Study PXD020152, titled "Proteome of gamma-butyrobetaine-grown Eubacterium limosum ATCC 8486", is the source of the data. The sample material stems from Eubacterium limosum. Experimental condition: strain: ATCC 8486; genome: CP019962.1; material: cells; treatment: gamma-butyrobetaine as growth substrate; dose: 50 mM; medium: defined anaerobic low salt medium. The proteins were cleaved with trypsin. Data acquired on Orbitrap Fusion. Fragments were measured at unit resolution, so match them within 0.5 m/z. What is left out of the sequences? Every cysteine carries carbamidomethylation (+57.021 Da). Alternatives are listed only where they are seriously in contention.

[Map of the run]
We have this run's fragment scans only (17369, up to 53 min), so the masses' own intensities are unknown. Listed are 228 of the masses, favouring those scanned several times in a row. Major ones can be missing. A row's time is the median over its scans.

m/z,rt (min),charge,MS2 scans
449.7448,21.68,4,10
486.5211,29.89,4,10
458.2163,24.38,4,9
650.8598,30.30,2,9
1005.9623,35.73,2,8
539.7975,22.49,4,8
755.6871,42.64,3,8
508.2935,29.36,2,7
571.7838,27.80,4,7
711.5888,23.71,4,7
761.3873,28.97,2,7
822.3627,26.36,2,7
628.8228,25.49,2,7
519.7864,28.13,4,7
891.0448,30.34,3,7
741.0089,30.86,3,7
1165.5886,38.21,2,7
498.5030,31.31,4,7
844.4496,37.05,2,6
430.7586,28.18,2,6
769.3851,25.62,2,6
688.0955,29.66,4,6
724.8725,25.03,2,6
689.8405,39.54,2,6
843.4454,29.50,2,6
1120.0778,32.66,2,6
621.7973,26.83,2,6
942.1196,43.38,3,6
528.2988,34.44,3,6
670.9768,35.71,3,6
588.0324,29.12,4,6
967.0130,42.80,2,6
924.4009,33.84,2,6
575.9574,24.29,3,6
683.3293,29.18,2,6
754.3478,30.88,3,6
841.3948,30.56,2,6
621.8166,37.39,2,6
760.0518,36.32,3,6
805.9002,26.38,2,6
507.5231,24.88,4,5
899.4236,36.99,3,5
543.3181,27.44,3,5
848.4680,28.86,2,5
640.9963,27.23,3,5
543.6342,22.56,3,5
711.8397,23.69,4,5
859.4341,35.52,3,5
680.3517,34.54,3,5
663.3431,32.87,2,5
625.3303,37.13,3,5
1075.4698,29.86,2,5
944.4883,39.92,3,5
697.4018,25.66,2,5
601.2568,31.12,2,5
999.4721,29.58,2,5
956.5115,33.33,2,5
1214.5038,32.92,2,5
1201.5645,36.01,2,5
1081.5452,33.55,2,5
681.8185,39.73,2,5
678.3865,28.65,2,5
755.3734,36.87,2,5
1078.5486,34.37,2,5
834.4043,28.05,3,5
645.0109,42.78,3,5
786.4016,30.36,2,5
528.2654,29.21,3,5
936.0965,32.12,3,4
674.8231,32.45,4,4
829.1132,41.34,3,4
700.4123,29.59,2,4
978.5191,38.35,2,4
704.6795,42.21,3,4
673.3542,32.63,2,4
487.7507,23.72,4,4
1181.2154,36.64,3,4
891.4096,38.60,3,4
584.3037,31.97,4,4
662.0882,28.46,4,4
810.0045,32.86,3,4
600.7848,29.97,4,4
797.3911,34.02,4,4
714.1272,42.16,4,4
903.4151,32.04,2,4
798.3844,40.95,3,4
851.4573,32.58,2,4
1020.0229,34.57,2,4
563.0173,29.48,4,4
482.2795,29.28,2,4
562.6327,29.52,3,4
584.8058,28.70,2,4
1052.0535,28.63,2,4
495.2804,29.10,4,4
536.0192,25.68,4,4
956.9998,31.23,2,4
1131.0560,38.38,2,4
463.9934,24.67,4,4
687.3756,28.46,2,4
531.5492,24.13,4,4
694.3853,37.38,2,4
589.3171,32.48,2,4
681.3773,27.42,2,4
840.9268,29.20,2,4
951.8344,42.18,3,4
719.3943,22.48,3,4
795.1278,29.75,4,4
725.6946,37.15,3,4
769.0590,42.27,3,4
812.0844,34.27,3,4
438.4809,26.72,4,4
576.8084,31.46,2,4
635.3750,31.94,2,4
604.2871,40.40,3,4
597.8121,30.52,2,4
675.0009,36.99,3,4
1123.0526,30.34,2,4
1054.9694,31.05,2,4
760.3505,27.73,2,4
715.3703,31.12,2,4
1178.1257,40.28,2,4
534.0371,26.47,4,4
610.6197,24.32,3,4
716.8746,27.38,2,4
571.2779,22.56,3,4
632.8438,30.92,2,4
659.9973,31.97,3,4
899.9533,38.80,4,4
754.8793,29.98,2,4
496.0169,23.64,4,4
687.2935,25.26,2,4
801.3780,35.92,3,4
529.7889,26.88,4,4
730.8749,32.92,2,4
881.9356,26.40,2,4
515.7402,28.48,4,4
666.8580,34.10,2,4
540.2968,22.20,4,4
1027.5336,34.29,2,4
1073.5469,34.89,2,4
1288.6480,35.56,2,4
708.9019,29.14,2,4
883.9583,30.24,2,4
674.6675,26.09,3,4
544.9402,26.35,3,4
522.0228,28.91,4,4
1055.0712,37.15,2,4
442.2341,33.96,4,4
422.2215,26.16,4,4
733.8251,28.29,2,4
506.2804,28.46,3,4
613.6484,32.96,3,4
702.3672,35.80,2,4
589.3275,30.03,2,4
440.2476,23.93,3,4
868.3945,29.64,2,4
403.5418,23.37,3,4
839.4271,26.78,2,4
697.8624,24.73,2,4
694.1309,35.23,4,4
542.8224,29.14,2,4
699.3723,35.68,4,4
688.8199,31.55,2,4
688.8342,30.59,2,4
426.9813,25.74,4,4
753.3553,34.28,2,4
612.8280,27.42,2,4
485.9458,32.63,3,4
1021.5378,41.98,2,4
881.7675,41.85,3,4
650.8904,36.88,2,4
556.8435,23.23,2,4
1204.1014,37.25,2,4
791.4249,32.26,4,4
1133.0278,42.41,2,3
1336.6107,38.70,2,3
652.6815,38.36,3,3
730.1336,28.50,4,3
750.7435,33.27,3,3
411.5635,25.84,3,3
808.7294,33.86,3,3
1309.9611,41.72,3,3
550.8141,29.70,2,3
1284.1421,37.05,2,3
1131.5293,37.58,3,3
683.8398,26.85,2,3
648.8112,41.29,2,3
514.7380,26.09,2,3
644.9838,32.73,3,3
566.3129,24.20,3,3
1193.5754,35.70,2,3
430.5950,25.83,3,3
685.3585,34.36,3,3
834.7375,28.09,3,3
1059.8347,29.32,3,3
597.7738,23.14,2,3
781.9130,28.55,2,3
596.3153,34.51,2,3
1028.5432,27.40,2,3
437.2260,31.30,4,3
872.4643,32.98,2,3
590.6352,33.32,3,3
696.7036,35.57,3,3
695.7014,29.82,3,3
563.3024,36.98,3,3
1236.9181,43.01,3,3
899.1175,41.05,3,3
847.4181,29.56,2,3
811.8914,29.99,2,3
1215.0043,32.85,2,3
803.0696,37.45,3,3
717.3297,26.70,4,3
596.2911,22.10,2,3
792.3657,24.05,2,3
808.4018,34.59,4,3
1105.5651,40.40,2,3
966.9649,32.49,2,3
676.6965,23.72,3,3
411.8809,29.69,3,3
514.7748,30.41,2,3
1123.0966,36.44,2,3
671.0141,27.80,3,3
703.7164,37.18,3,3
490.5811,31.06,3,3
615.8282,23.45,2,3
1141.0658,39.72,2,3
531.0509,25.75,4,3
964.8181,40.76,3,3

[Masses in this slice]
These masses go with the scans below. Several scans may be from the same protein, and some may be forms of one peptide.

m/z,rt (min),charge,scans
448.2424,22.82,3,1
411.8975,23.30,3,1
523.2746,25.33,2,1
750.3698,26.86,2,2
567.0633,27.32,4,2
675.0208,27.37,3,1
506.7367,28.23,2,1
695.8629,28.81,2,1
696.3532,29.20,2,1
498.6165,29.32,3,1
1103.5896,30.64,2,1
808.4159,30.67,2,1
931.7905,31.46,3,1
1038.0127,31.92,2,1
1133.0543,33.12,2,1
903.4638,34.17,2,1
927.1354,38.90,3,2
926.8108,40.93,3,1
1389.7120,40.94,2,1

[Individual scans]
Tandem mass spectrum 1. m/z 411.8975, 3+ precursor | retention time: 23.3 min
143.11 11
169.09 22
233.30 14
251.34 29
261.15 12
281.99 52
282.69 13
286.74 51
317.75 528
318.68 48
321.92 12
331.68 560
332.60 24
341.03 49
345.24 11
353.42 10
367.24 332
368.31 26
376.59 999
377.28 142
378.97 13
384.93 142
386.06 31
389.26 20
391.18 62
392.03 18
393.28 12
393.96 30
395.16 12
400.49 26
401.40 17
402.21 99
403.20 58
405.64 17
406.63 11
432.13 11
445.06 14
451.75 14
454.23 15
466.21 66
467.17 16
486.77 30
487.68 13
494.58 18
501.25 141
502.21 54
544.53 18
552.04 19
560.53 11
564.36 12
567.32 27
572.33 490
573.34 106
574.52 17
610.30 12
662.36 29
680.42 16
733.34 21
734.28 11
Candidate: HPACPVAVGVVK (almost certain)
From: Uncharacterized protein (B2M23_18505, A0AAC9QYF8)
Identified fragments:
- y(5)²⁺, 251.34
- y(6)²⁺, 286.74
- b(6)²⁺, 331.68
- b(7)²⁺, 367.24
- y(8)²⁺, 384.93
- y(4), 402.21
- b(4), 466.21
- b(4) iso1, 467.17
- y(5), 501.25
- y(5) iso1, 502.21
- y(6), 572.33
- y(6) iso1, 573.34
- b(6), 662.36
- b(7), 733.34
- b(7) iso1, 734.28

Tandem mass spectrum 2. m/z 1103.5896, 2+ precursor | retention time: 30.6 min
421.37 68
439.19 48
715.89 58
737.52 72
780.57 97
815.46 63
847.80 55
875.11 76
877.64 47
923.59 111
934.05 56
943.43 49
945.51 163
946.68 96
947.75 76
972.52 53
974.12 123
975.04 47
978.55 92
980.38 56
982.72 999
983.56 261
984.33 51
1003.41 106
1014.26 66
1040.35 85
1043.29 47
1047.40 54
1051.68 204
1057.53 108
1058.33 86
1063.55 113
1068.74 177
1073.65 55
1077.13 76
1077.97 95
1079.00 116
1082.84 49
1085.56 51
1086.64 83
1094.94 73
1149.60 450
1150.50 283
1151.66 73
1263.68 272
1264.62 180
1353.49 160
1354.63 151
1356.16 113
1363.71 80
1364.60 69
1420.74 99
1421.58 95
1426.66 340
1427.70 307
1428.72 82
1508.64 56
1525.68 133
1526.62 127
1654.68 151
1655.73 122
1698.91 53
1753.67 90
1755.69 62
Candidate: LEPIVEVYNPEGEKVTYVK (almost certain)
From: Ferredoxin (B2M23_11925, A0A0U2UK56)
Identified fragments:
- y(6), 737.52
- b(7), 780.57
- y(15)²⁺, 877.64
- y(8), 923.59
- y(16)²⁺, 934.05
- b(8), 943.43
- y(17)²⁺, 982.72
- b(9), 1057.53
- b(9) iso1, 1058.33
- y(10), 1149.60
- y(10) iso1, 1150.50
- y(11), 1263.68
- y(11) iso1, 1264.62
- y(12), 1426.66
- y(12) iso1, 1427.70
- y(13), 1525.68
- y(13) iso1, 1526.62
- y(14), 1654.68
- y(14) iso1, 1655.73

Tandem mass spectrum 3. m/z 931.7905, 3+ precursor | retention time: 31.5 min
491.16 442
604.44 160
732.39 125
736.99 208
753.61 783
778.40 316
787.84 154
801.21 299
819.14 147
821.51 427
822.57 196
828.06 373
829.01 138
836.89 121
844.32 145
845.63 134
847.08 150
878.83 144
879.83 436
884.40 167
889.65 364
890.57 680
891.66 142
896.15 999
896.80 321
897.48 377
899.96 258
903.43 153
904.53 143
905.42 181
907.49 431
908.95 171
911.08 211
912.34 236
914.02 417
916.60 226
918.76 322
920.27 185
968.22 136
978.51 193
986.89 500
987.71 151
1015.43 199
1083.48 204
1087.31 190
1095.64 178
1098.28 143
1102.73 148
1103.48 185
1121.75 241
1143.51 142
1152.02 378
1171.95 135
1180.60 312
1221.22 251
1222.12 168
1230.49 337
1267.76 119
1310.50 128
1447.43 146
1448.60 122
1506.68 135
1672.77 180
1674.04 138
Candidate: LMEEVETQGLKDVTVAQTGCIGVCR (highly likely)
From: Ferredoxin (B2M23_11925, A0A0U2UK56)
Identified fragments:
- y(4), 491.16
- y(5), 604.44
- b(13)²⁺, 736.99
- b(14)²⁺, 787.84
- y(7), 821.51
- y(7) iso1, 822.57
- b(15)-H2O²⁺, 828.06
- b(15)²⁺, 836.89
- y(8)-NH3, 905.42
- b(18)²⁺, 986.89
- b(19)²⁺, 1015.43
- b(20)²⁺, 1095.64
- y(10), 1121.75
- b(21)²⁺, 1152.02
- b(22)²⁺, 1180.60
- b(23)-H2O²⁺, 1221.22
- b(23)²⁺, 1230.49
- b(24)²⁺, 1310.50
- b(15), 1672.77

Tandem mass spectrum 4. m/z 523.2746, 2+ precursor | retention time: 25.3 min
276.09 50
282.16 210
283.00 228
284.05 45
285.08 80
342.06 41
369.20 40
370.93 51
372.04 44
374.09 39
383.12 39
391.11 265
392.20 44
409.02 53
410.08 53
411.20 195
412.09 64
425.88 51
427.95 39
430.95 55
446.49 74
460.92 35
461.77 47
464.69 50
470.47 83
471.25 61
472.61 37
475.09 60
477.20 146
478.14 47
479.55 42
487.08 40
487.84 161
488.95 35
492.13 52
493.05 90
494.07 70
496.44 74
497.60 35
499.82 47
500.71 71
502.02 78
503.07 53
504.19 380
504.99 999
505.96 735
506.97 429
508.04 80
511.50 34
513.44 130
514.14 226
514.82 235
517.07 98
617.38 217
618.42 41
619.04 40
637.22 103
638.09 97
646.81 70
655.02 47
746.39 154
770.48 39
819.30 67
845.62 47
Candidate: unassigned

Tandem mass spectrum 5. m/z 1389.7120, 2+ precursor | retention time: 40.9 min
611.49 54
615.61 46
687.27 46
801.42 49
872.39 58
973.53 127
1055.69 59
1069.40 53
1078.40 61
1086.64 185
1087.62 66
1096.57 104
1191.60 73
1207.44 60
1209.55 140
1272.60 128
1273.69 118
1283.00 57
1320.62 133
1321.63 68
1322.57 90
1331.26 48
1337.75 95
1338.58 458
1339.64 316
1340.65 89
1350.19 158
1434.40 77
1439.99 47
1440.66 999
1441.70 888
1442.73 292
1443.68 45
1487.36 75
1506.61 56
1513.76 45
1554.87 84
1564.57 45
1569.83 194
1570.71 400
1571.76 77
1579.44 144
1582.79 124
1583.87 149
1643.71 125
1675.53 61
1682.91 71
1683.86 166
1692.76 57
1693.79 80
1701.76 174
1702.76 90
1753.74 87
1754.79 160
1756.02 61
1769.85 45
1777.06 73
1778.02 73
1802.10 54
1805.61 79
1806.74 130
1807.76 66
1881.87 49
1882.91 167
Candidate: ITYGDYAIQALEPAWITANQIEAAR (almost certain)
From: Large ribosomal subunit protein uL16 (rplP, A0A0U3E602)
Identified fragments:
- y(6), 687.27
- y(7), 801.42
- y(8), 872.39
- y(9), 973.53
- y(10)-NH3, 1069.40
- b(10)-H2O, 1078.40
- y(10), 1086.64
- y(10) iso1, 1087.62
- b(10), 1096.57
- b(11)-H2O, 1191.60
- b(11), 1209.55
- y(11), 1272.60
- y(11) iso1, 1273.69
- b(12)-H2O, 1320.62
- b(12), 1338.58
- b(12) iso1, 1339.64
- y(13), 1440.66
- y(13) iso1, 1441.70
- b(14), 1506.61
- y(14), 1569.83
- y(15), 1682.91
- b(15), 1692.76
- y(16), 1753.74
- y(17), 1881.87

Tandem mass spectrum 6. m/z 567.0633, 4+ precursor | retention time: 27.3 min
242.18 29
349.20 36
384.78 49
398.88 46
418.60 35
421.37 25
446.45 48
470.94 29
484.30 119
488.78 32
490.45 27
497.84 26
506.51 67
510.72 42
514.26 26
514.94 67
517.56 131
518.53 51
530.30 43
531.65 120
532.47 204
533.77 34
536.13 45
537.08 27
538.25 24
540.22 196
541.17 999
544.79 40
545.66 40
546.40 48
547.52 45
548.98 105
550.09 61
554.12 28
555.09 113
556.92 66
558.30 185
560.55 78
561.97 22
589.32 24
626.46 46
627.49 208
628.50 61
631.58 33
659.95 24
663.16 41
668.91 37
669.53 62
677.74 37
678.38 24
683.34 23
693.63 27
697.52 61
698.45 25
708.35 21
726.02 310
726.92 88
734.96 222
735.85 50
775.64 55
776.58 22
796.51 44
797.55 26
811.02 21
Candidate: LKEIAAAVNTPLVLHGGSSSGDK at M+1 (highly likely)
From: Class II fructose-bisphosphate aldolase (PTZ04_06885, A0ABT5UMJ7)
Identified fragments:
- b(2), 242.18
- b(4), 484.30
- y(17)-H2O³⁺, 541.17
- b(11)²⁺, 555.09
- b(6), 626.46
- y(13)²⁺, 627.49
- b(7), 697.52
- b(7) iso1, 698.45
- y(15)-H2O²⁺, 726.02
- y(15)²⁺, 734.96
- b(8), 796.51
- b(8) iso1, 797.55

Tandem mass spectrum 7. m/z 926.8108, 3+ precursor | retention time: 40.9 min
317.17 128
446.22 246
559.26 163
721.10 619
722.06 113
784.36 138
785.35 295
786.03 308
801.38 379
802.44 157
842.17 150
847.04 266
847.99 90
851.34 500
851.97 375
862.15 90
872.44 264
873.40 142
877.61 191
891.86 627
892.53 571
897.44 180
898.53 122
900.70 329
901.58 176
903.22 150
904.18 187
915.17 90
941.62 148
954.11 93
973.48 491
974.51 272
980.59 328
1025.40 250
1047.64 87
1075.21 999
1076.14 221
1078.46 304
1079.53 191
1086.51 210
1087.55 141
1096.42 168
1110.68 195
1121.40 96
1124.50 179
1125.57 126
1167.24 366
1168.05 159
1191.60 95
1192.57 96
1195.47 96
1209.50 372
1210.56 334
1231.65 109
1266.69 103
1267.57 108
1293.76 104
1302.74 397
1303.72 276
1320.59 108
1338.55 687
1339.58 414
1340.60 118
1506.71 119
The same neutral mass as scan 5, at another charge and at about the same time. Shared peaks include that scan's b(10), b(11), b(12), b(14), y(7), y(8), y(9) and y(10).
Candidate: ITYGDYAIQALEPAWITANQIEAAR (almost certain)
From: Large ribosomal subunit protein uL16 (rplP, A0A0U3E602)
Identified fragments:
- y(3), 317.17
- y(4), 446.22
- y(5), 559.26
- y(13)²⁺, 721.10
- b(7), 784.36
- y(14)²⁺, 785.35
- y(7), 801.38
- y(7) iso1, 802.44
- y(15)²⁺, 842.17
- b(15)²⁺, 847.04
- y(8), 872.44
- y(8) iso1, 873.40
- y(16)²⁺, 877.61
- b(8), 897.44
- b(8) iso1, 898.53
- y(17)²⁺, 941.62
- b(17)²⁺, 954.11
- y(9), 973.48
- y(9) iso1, 974.51
- b(18)-H2O²⁺, 980.59
- b(9), 1025.40
- b(10)-H2O, 1078.46
- b(10)-H2O iso1, 1079.53
- y(10), 1086.51
- y(10) iso1, 1087.55
- b(10), 1096.42
- b(20)²⁺, 1110.68
- b(21)²⁺, 1167.24
- b(11)-H2O, 1191.60
- b(11), 1209.50
- b(11) iso1, 1210.56
- b(22)²⁺, 1231.65
- b(23)²⁺, 1267.57
- b(24)-H2O²⁺, 1293.76
- b(24)²⁺, 1302.74
- b(12)-H2O, 1320.59
- b(12), 1338.55
- b(12) iso1, 1339.58
- b(14), 1506.71

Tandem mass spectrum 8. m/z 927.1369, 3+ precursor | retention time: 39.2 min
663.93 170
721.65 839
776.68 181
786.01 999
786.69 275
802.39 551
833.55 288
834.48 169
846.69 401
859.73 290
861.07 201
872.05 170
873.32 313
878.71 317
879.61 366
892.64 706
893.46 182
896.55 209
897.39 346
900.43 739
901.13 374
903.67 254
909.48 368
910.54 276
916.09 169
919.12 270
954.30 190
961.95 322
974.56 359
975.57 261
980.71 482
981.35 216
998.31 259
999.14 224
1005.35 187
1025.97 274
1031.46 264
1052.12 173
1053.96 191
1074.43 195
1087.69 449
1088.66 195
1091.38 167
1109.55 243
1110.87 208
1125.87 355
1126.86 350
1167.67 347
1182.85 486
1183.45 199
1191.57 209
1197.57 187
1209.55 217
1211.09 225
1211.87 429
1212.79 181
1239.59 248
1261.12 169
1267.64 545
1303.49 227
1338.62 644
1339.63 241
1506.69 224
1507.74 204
Compared with scan 7, the neutral mass is about 0.98 Da heavier. Recurring here: scan 7's b(8), b(11), b(12), b(14), b(15)²⁺, b(17)²⁺, b(21)²⁺ and b(23)²⁺.
Candidate: ITYGDYAIQALEPAWITAN(+0.98)QIEAAR (more likely than not) or ITYGDYAIQALEPAWITANQ(+0.98)IEAAR (less likely)
Same sequence; the site is what is uncertain.
From: Large ribosomal subunit protein uL16 (rplP, A0A0U3E602)
Identified fragments (best match):
- y(13)²⁺, 721.65
- y(14)²⁺, 786.01
- y(7), 802.39
- b(15)²⁺, 846.69
- y(8), 873.32
- b(8), 897.39
- b(16)²⁺, 903.67
- b(17)²⁺, 954.30
- y(9), 974.56
- y(9) iso1, 975.57
- b(18)-H2O²⁺, 980.71
- y(10), 1087.69
- y(10) iso1, 1088.66
- b(21)²⁺, 1167.67
- b(11)-H2O, 1191.57
- b(11), 1209.55
- b(23)²⁺, 1267.64
- b(24)²⁺, 1303.49
- b(12), 1338.62
- b(12) iso1, 1339.63
- b(14), 1506.69
- b(14) iso1, 1507.74

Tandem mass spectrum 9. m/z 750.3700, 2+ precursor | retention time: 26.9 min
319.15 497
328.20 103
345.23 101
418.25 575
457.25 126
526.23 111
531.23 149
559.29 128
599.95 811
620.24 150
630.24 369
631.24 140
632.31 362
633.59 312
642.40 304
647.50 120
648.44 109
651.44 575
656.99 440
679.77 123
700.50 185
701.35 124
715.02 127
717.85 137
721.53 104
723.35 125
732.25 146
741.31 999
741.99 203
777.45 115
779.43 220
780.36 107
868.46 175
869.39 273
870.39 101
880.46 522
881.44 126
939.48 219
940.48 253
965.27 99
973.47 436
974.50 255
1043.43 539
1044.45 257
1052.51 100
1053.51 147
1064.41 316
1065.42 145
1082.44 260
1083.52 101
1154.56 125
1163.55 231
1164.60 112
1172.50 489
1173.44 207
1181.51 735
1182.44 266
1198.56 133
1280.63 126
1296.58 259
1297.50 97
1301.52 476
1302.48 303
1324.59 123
Candidate: VVEEYTM(+15.99)TIVDGK (almost certain)
From: Ferredoxin (B2M23_11925, A0A0U2UK56)
Identified fragments:
- y(3), 319.15
- b(3), 328.20
- y(4), 418.25
- b(4), 457.25
- y(5), 531.23
- b(5), 620.24
- y(6), 632.31
- y(11)²⁺, 651.44
- precursor-H2O²⁺, 741.31
- y(7), 779.43
- y(7) iso1, 780.36
- b(7), 868.46
- y(8), 880.46
- y(8) iso1, 881.44
- y(9), 1043.43
- y(9) iso1, 1044.45
- b(9)-H2O, 1064.41
- b(9)-H2O iso1, 1065.42
- b(9), 1082.44
- b(9) iso1, 1083.52
- b(10)-H2O, 1163.55
- b(10)-H2O iso1, 1164.60
- y(10), 1172.50
- y(10) iso1, 1173.44
- b(10), 1181.51
- b(10) iso1, 1182.44
- b(11), 1296.58
- b(11) iso1, 1297.50
- y(11), 1301.52
- y(11) iso1, 1302.48

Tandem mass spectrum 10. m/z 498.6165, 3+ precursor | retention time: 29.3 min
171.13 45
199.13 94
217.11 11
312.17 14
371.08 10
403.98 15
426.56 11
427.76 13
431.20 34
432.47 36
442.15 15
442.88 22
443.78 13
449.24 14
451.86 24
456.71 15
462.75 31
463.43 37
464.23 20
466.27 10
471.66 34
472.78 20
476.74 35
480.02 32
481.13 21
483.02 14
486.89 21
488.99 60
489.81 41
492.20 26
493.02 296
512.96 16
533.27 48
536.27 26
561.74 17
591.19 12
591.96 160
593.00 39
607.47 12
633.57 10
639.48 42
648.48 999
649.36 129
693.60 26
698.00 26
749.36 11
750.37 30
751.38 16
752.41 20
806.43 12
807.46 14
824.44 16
Candidate: VVIGTVAGDLHDIGK (almost certain)
From: Corrinoid protein (PTZ04_02875, A0ABT5UJW4)
Identified fragments:
- a(2), 171.13
- b(2), 199.13
- precursor-H2O³⁺, 493.02
- y(12)²⁺, 591.96
- y(13)²⁺, 648.48
- y(14)²⁺, 698.00

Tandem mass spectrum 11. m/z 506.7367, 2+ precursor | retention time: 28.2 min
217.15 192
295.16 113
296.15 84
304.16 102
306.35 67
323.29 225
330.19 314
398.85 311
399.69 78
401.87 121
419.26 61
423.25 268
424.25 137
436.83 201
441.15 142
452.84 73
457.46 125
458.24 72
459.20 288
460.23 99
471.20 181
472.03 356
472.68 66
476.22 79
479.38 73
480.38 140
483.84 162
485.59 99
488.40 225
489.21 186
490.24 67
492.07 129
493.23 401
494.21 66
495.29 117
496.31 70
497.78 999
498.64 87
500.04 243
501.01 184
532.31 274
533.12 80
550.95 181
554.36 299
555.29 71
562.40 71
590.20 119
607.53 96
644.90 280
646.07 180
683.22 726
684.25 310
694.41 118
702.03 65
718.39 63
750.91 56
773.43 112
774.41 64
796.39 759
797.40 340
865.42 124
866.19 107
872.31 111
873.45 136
Candidate: TDIEMKFE (almost certain)
From: Uncharacterized protein (B2M23_18505, A0AAC9QYF8)
Identified fragments:
- b(2), 217.15
- y(2), 295.16
- b(3), 330.19
- y(6)²⁺, 398.85
- y(3), 423.25
- b(4)-H2O, 441.15
- b(4), 459.20
- b(4) iso1, 460.23
- precursor-H2O²⁺, 497.78
- y(4), 554.36
- y(4) iso1, 555.29
- b(5), 590.20
- y(5), 683.22
- y(5) iso1, 684.25
- b(6), 718.39
- y(6), 796.39
- y(6) iso1, 797.40
- b(7), 865.42

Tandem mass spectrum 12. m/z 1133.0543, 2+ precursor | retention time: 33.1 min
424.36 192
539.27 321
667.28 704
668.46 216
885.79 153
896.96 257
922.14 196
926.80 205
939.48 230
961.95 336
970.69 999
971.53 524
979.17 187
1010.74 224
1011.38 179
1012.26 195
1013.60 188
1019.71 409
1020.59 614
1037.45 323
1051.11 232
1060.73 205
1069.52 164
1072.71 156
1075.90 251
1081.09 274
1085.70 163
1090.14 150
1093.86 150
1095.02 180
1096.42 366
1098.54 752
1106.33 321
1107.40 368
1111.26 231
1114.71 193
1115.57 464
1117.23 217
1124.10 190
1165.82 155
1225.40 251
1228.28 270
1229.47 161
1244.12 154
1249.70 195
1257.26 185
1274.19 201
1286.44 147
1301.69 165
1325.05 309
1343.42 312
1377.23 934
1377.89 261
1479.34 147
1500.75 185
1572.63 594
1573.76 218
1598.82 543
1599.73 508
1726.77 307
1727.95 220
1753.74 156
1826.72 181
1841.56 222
Candidate: IIVGGGPVTQDFADEVGAN(+0.98)GYGK (highly likely)
From: Corrinoid protein (PTZ04_02875, A0ABT5UJW4)
Identified fragments:
- y(4), 424.36
- y(5), 539.27
- y(7), 667.28
- y(7) iso1, 668.46
- y(20)²⁺, 970.69
- b(11), 1037.45
- precursor-H2O²⁺, 1124.10
- y(12), 1228.28
- y(12) iso1, 1229.47
- y(13), 1343.42
- y(15), 1572.63
- y(15) iso1, 1573.76
- b(16), 1598.82
- b(16) iso1, 1599.73
- b(18), 1726.77
- b(18) iso1, 1727.95
- b(19), 1841.56

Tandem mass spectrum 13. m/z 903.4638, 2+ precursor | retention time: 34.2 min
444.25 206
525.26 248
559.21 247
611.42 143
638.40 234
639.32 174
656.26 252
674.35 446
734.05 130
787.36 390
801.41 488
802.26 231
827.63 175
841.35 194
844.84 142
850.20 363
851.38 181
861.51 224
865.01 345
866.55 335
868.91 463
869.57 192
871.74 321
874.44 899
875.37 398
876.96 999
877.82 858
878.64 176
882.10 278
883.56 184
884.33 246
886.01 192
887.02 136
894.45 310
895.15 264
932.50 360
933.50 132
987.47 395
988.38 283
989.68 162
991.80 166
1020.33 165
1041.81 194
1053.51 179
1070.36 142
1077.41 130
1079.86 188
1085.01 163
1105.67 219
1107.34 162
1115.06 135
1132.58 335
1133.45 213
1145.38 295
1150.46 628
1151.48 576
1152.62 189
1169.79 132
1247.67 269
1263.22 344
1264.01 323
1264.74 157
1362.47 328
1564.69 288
Candidate: EIDGQIYLSLDDPSLK (almost certain)
From: Transcriptional regulator (B2M23_05115, A0AAC9QSL1)
Identified fragments:
- y(4), 444.25
- b(5)-H2O, 525.26
- y(5), 559.21
- b(6)-H2O, 638.40
- b(6), 656.26
- y(6), 674.35
- y(7), 787.36
- b(7)-H2O, 801.41
- y(8), 874.44
- y(8) iso1, 875.37
- precursor-H2O²⁺, 894.45
- b(8), 932.50
- b(8) iso1, 933.50
- y(9), 987.47
- y(9) iso1, 988.38
- b(10), 1132.58
- b(10) iso1, 1133.45
- y(10), 1150.46
- y(10) iso1, 1151.48
- b(11), 1247.67
- b(12), 1362.47

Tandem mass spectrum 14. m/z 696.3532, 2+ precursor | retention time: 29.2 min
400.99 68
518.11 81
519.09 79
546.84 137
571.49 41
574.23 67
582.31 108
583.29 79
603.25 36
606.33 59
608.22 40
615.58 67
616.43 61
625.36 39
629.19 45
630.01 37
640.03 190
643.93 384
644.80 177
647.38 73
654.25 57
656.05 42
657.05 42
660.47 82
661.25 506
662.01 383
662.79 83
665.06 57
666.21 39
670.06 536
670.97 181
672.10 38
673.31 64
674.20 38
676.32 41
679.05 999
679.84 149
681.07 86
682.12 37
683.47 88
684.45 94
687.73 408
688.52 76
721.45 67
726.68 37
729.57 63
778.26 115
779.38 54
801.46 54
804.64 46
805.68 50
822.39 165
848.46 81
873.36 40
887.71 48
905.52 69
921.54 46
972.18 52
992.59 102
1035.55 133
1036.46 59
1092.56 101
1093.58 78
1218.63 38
Candidate: LN(+0.98)AGPCGFNTVIK (almost certain)
From: Uncharacterized protein (B2M23_18505, A0AAC9QYF8)
Identified fragments:
- y(9)²⁺, 518.11
- y(10)²⁺, 546.84
- y(5), 574.23
- y(11)²⁺, 582.31
- y(12)²⁺, 640.03
- b(7)-NH3, 654.25
- y(6), 721.45
- y(7), 778.26
- y(7) iso1, 779.38
- y(9), 1035.55
- y(9) iso1, 1036.46
- y(10), 1092.56
- y(10) iso1, 1093.58

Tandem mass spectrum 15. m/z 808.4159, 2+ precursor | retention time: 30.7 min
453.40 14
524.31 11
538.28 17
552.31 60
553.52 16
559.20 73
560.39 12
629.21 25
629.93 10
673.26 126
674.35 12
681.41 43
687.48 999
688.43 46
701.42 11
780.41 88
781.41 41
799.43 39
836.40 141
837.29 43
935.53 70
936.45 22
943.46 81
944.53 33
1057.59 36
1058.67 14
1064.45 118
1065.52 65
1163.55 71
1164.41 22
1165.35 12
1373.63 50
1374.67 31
Compared with scan 2, this peptide measures about 590.35 Da lighter. Shared peaks include scan 2's b(7), b(8) and b(9). Shifted by that mass: that scan's y(10) to 559.20 (y(5) here), y(11) to 673.26 (y(6) here), y(12) to 836.40 (y(7) here), y(13) to 935.53 (y(8) here), y(14) to 1064.45 (y(9) here).
Candidate: LEPIVEVYNPEGEK (almost certain)
From: Ferredoxin (B2M23_11925, A0A0U2UK56)
Identified fragments:
- b(5), 552.31
- y(5), 559.20
- y(5) iso1, 560.39
- y(6), 673.26
- y(6) iso1, 674.35
- b(6), 681.41
- y(12)²⁺, 687.48
- b(7), 780.41
- b(7) iso1, 781.41
- precursor-H2O²⁺, 799.43
- y(7), 836.40
- y(7) iso1, 837.29
- y(8), 935.53
- y(8) iso1, 936.45
- b(8), 943.46
- b(8) iso1, 944.53
- b(9), 1057.59
- b(9) iso1, 1058.67
- y(9), 1064.45
- y(9) iso1, 1065.52
- y(10), 1163.55
- y(10) iso1, 1164.41
- y(12), 1373.63
- y(12) iso1, 1374.67

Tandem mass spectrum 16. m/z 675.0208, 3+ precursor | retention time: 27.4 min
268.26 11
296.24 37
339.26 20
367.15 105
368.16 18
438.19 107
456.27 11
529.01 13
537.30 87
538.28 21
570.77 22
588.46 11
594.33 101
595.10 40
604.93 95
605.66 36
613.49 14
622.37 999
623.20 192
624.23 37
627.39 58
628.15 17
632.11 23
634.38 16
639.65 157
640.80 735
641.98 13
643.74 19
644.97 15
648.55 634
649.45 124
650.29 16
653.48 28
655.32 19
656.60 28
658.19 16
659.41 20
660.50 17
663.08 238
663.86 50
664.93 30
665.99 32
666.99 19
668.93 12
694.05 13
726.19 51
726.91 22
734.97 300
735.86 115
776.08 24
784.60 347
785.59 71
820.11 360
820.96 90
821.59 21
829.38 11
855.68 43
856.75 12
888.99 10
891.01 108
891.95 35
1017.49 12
Candidate: EIAAAVNTPLVLHGGSSSGDK (highly likely)
From: Class II fructose-bisphosphate aldolase (PTZ04_06885, A0ABT5UMJ7)
Identified fragments:
- b(3)-H2O, 296.24
- b(4)-H2O, 367.15
- b(4)-H2O iso1, 368.16
- b(5)-H2O, 438.19
- b(6)-H2O, 537.30
- b(6)-H2O iso1, 538.28
- y(19)³⁺, 594.33
- y(13)²⁺, 627.39
- y(20)³⁺, 632.11
- y(15)²⁺, 734.97
- y(16)²⁺, 784.60
- y(17)²⁺, 820.11
- y(18)²⁺, 855.68
- y(19)²⁺, 891.01

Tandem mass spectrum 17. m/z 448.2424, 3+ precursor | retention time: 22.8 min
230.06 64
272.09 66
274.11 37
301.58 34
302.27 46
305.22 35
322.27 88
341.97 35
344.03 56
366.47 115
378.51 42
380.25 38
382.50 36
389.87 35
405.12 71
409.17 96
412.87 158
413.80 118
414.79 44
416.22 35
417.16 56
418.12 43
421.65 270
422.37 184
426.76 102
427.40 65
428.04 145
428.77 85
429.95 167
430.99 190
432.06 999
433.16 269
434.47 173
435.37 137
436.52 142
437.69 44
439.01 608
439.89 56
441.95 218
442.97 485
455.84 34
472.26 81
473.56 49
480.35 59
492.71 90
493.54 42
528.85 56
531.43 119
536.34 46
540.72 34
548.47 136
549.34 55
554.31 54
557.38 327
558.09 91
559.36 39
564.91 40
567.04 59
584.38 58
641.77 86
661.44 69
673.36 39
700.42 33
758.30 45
Candidate: TKEIIDYAHPR (almost certain)
From: Class II fructose-bisphosphate aldolase (PTZ04_06885, A0ABT5UMJ7)
Identified fragments:
- b(2), 230.06
- y(2), 272.09
- y(5)²⁺, 322.27
- y(3), 409.17
- b(7)²⁺, 432.06
- y(7)²⁺, 436.52
- b(4), 472.26
- y(4), 480.35
- y(8)²⁺, 492.71
- y(9)-H2O²⁺, 548.47
- y(9)²⁺, 557.38
- b(6), 700.42
- y(6), 758.30

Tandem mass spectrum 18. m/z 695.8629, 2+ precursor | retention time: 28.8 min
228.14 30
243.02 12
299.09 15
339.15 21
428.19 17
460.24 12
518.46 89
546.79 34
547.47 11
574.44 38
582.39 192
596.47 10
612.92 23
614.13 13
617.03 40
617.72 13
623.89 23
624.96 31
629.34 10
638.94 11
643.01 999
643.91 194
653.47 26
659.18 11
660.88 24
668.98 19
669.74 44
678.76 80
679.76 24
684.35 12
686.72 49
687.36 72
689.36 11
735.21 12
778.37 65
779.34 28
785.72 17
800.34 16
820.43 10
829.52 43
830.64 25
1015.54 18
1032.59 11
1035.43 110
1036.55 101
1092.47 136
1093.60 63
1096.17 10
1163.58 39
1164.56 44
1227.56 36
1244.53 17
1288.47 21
Relative to scan 14, this peptide measures about 0.98 Da lighter. Shared peaks include that scan's y(5), y(7), y(9), y(9)²⁺, y(10), y(10)²⁺ and y(11)²⁺.
Candidate: LNAGPCGFNTVIK (almost certain)
From: Uncharacterized protein (B2M23_18505, A0AAC9QYF8)
Identified fragments:
- b(2), 228.14
- b(4)-NH3, 339.15
- y(4), 460.24
- y(9)²⁺, 518.46
- y(10)²⁺, 546.79
- y(5), 574.44
- y(11)²⁺, 582.39
- y(7), 778.37
- y(7) iso1, 779.34
- y(9), 1035.43
- y(10), 1092.47
- y(10) iso1, 1093.60
- y(11), 1163.58
- b(12)-NH3, 1227.56
- b(12), 1244.53

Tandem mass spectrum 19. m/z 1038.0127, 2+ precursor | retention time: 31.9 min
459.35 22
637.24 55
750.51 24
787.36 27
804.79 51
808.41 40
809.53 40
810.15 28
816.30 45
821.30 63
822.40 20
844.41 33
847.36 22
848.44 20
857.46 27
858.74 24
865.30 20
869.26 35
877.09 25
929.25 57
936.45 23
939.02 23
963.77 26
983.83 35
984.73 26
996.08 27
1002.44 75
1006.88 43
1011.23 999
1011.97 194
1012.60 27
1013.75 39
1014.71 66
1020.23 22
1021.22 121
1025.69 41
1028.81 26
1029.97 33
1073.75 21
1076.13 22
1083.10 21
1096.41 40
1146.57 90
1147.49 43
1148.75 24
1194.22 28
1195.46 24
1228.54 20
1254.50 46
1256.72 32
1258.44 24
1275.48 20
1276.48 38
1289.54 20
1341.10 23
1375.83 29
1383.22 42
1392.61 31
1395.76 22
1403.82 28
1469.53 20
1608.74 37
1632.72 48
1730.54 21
Candidate: TVNEDLKEPLDALGICCK (highly likely)
From: Uncharacterized protein (B2M23_18505, A0AAC9QYF8)
Identified fragments:
- y(5), 637.24
- y(14)²⁺, 816.30
- y(7), 821.30
- y(7) iso1, 822.40
- y(8), 936.45
- y(10), 1146.57
- y(10) iso1, 1147.49
- b(11), 1254.50
- y(11)-NH3, 1258.44
- y(11), 1275.48
- b(15), 1608.74

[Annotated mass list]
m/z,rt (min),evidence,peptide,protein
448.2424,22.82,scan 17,TKEIIDYAHPR,Class II fructose-bisphosphate aldolase (A0ABT5UMJ7)
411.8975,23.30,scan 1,HPACPVAVGVVK,Uncharacterized protein (A0AAC9QYF8)
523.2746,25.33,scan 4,unknown,-
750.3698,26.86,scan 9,VVEEYTM(+15.99)TIVDGK,Ferredoxin (A0A0U2UK56)
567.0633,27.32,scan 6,LKEIAAAVNTPLVLHGGSSSGDK at M+1,Class II fructose-bisphosphate aldolase (A0ABT5UMJ7)
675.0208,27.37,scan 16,EIAAAVNTPLVLHGGSSSGDK,Class II fructose-bisphosphate aldolase (A0ABT5UMJ7)
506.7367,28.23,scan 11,TDIEMKFE,Uncharacterized protein (A0AAC9QYF8)
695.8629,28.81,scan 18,LNAGPCGFNTVIK,Uncharacterized protein (A0AAC9QYF8)
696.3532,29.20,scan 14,LN(+0.98)AGPCGFNTVIK,Uncharacterized protein (A0AAC9QYF8)
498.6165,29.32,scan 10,VVIGTVAGDLHDIGK,Corrinoid protein (A0ABT5UJW4)
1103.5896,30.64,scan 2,LEPIVEVYNPEGEKVTYVK,Ferredoxin (A0A0U2UK56)
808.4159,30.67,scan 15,LEPIVEVYNPEGEK,Ferredoxin (A0A0U2UK56)
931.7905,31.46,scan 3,LMEEVETQGLKDVTVAQTGCIGVCR,Ferredoxin (A0A0U2UK56)
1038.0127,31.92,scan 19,TVNEDLKEPLDALGICCK,Uncharacterized protein (A0AAC9QYF8)
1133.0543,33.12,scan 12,IIVGGGPVTQDFADEVGAN(+0.98)GYGK,Corrinoid protein (A0ABT5UJW4)
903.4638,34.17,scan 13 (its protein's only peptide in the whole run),EIDGQIYLSLDDPSLK,Transcriptional regulator (A0AAC9QSL1) (rests on one peptide)
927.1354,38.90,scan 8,ITYGDYAIQALEPAWITAN(+0.98)QIEAAR (site uncertain),rplP
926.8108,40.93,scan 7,ITYGDYAIQALEPAWITANQIEAAR,rplP
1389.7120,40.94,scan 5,ITYGDYAIQALEPAWITANQIEAAR,rplP

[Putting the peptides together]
- Scans 1, 11, 14, 18 and 19: 4 peptides of Uncharacterized protein (B2M23_18505, A0AAC9QYF8). These scans cover residues 6-18, 40-57, 75-86 and 98-105 of its 105 residues.
- Scans 2, 3, 9 and 15: 4 peptides of Ferredoxin (B2M23_11925, A0A0U2UK56). These scans cover residues 50-93 and 112-124 of its 132 residues.
- Scans 6, 16 and 17: 3 peptides of Class II fructose-bisphosphate aldolase (PTZ04_06885, A0ABT5UMJ7). These scans cover residues 117-127 and 194-216 of its 280 residues.
- Scans 10 and 12: 2 peptides of Corrinoid protein (PTZ04_02875, A0ABT5UJW4). These scans cover residues 92-106 and 175-197 of its 222 residues.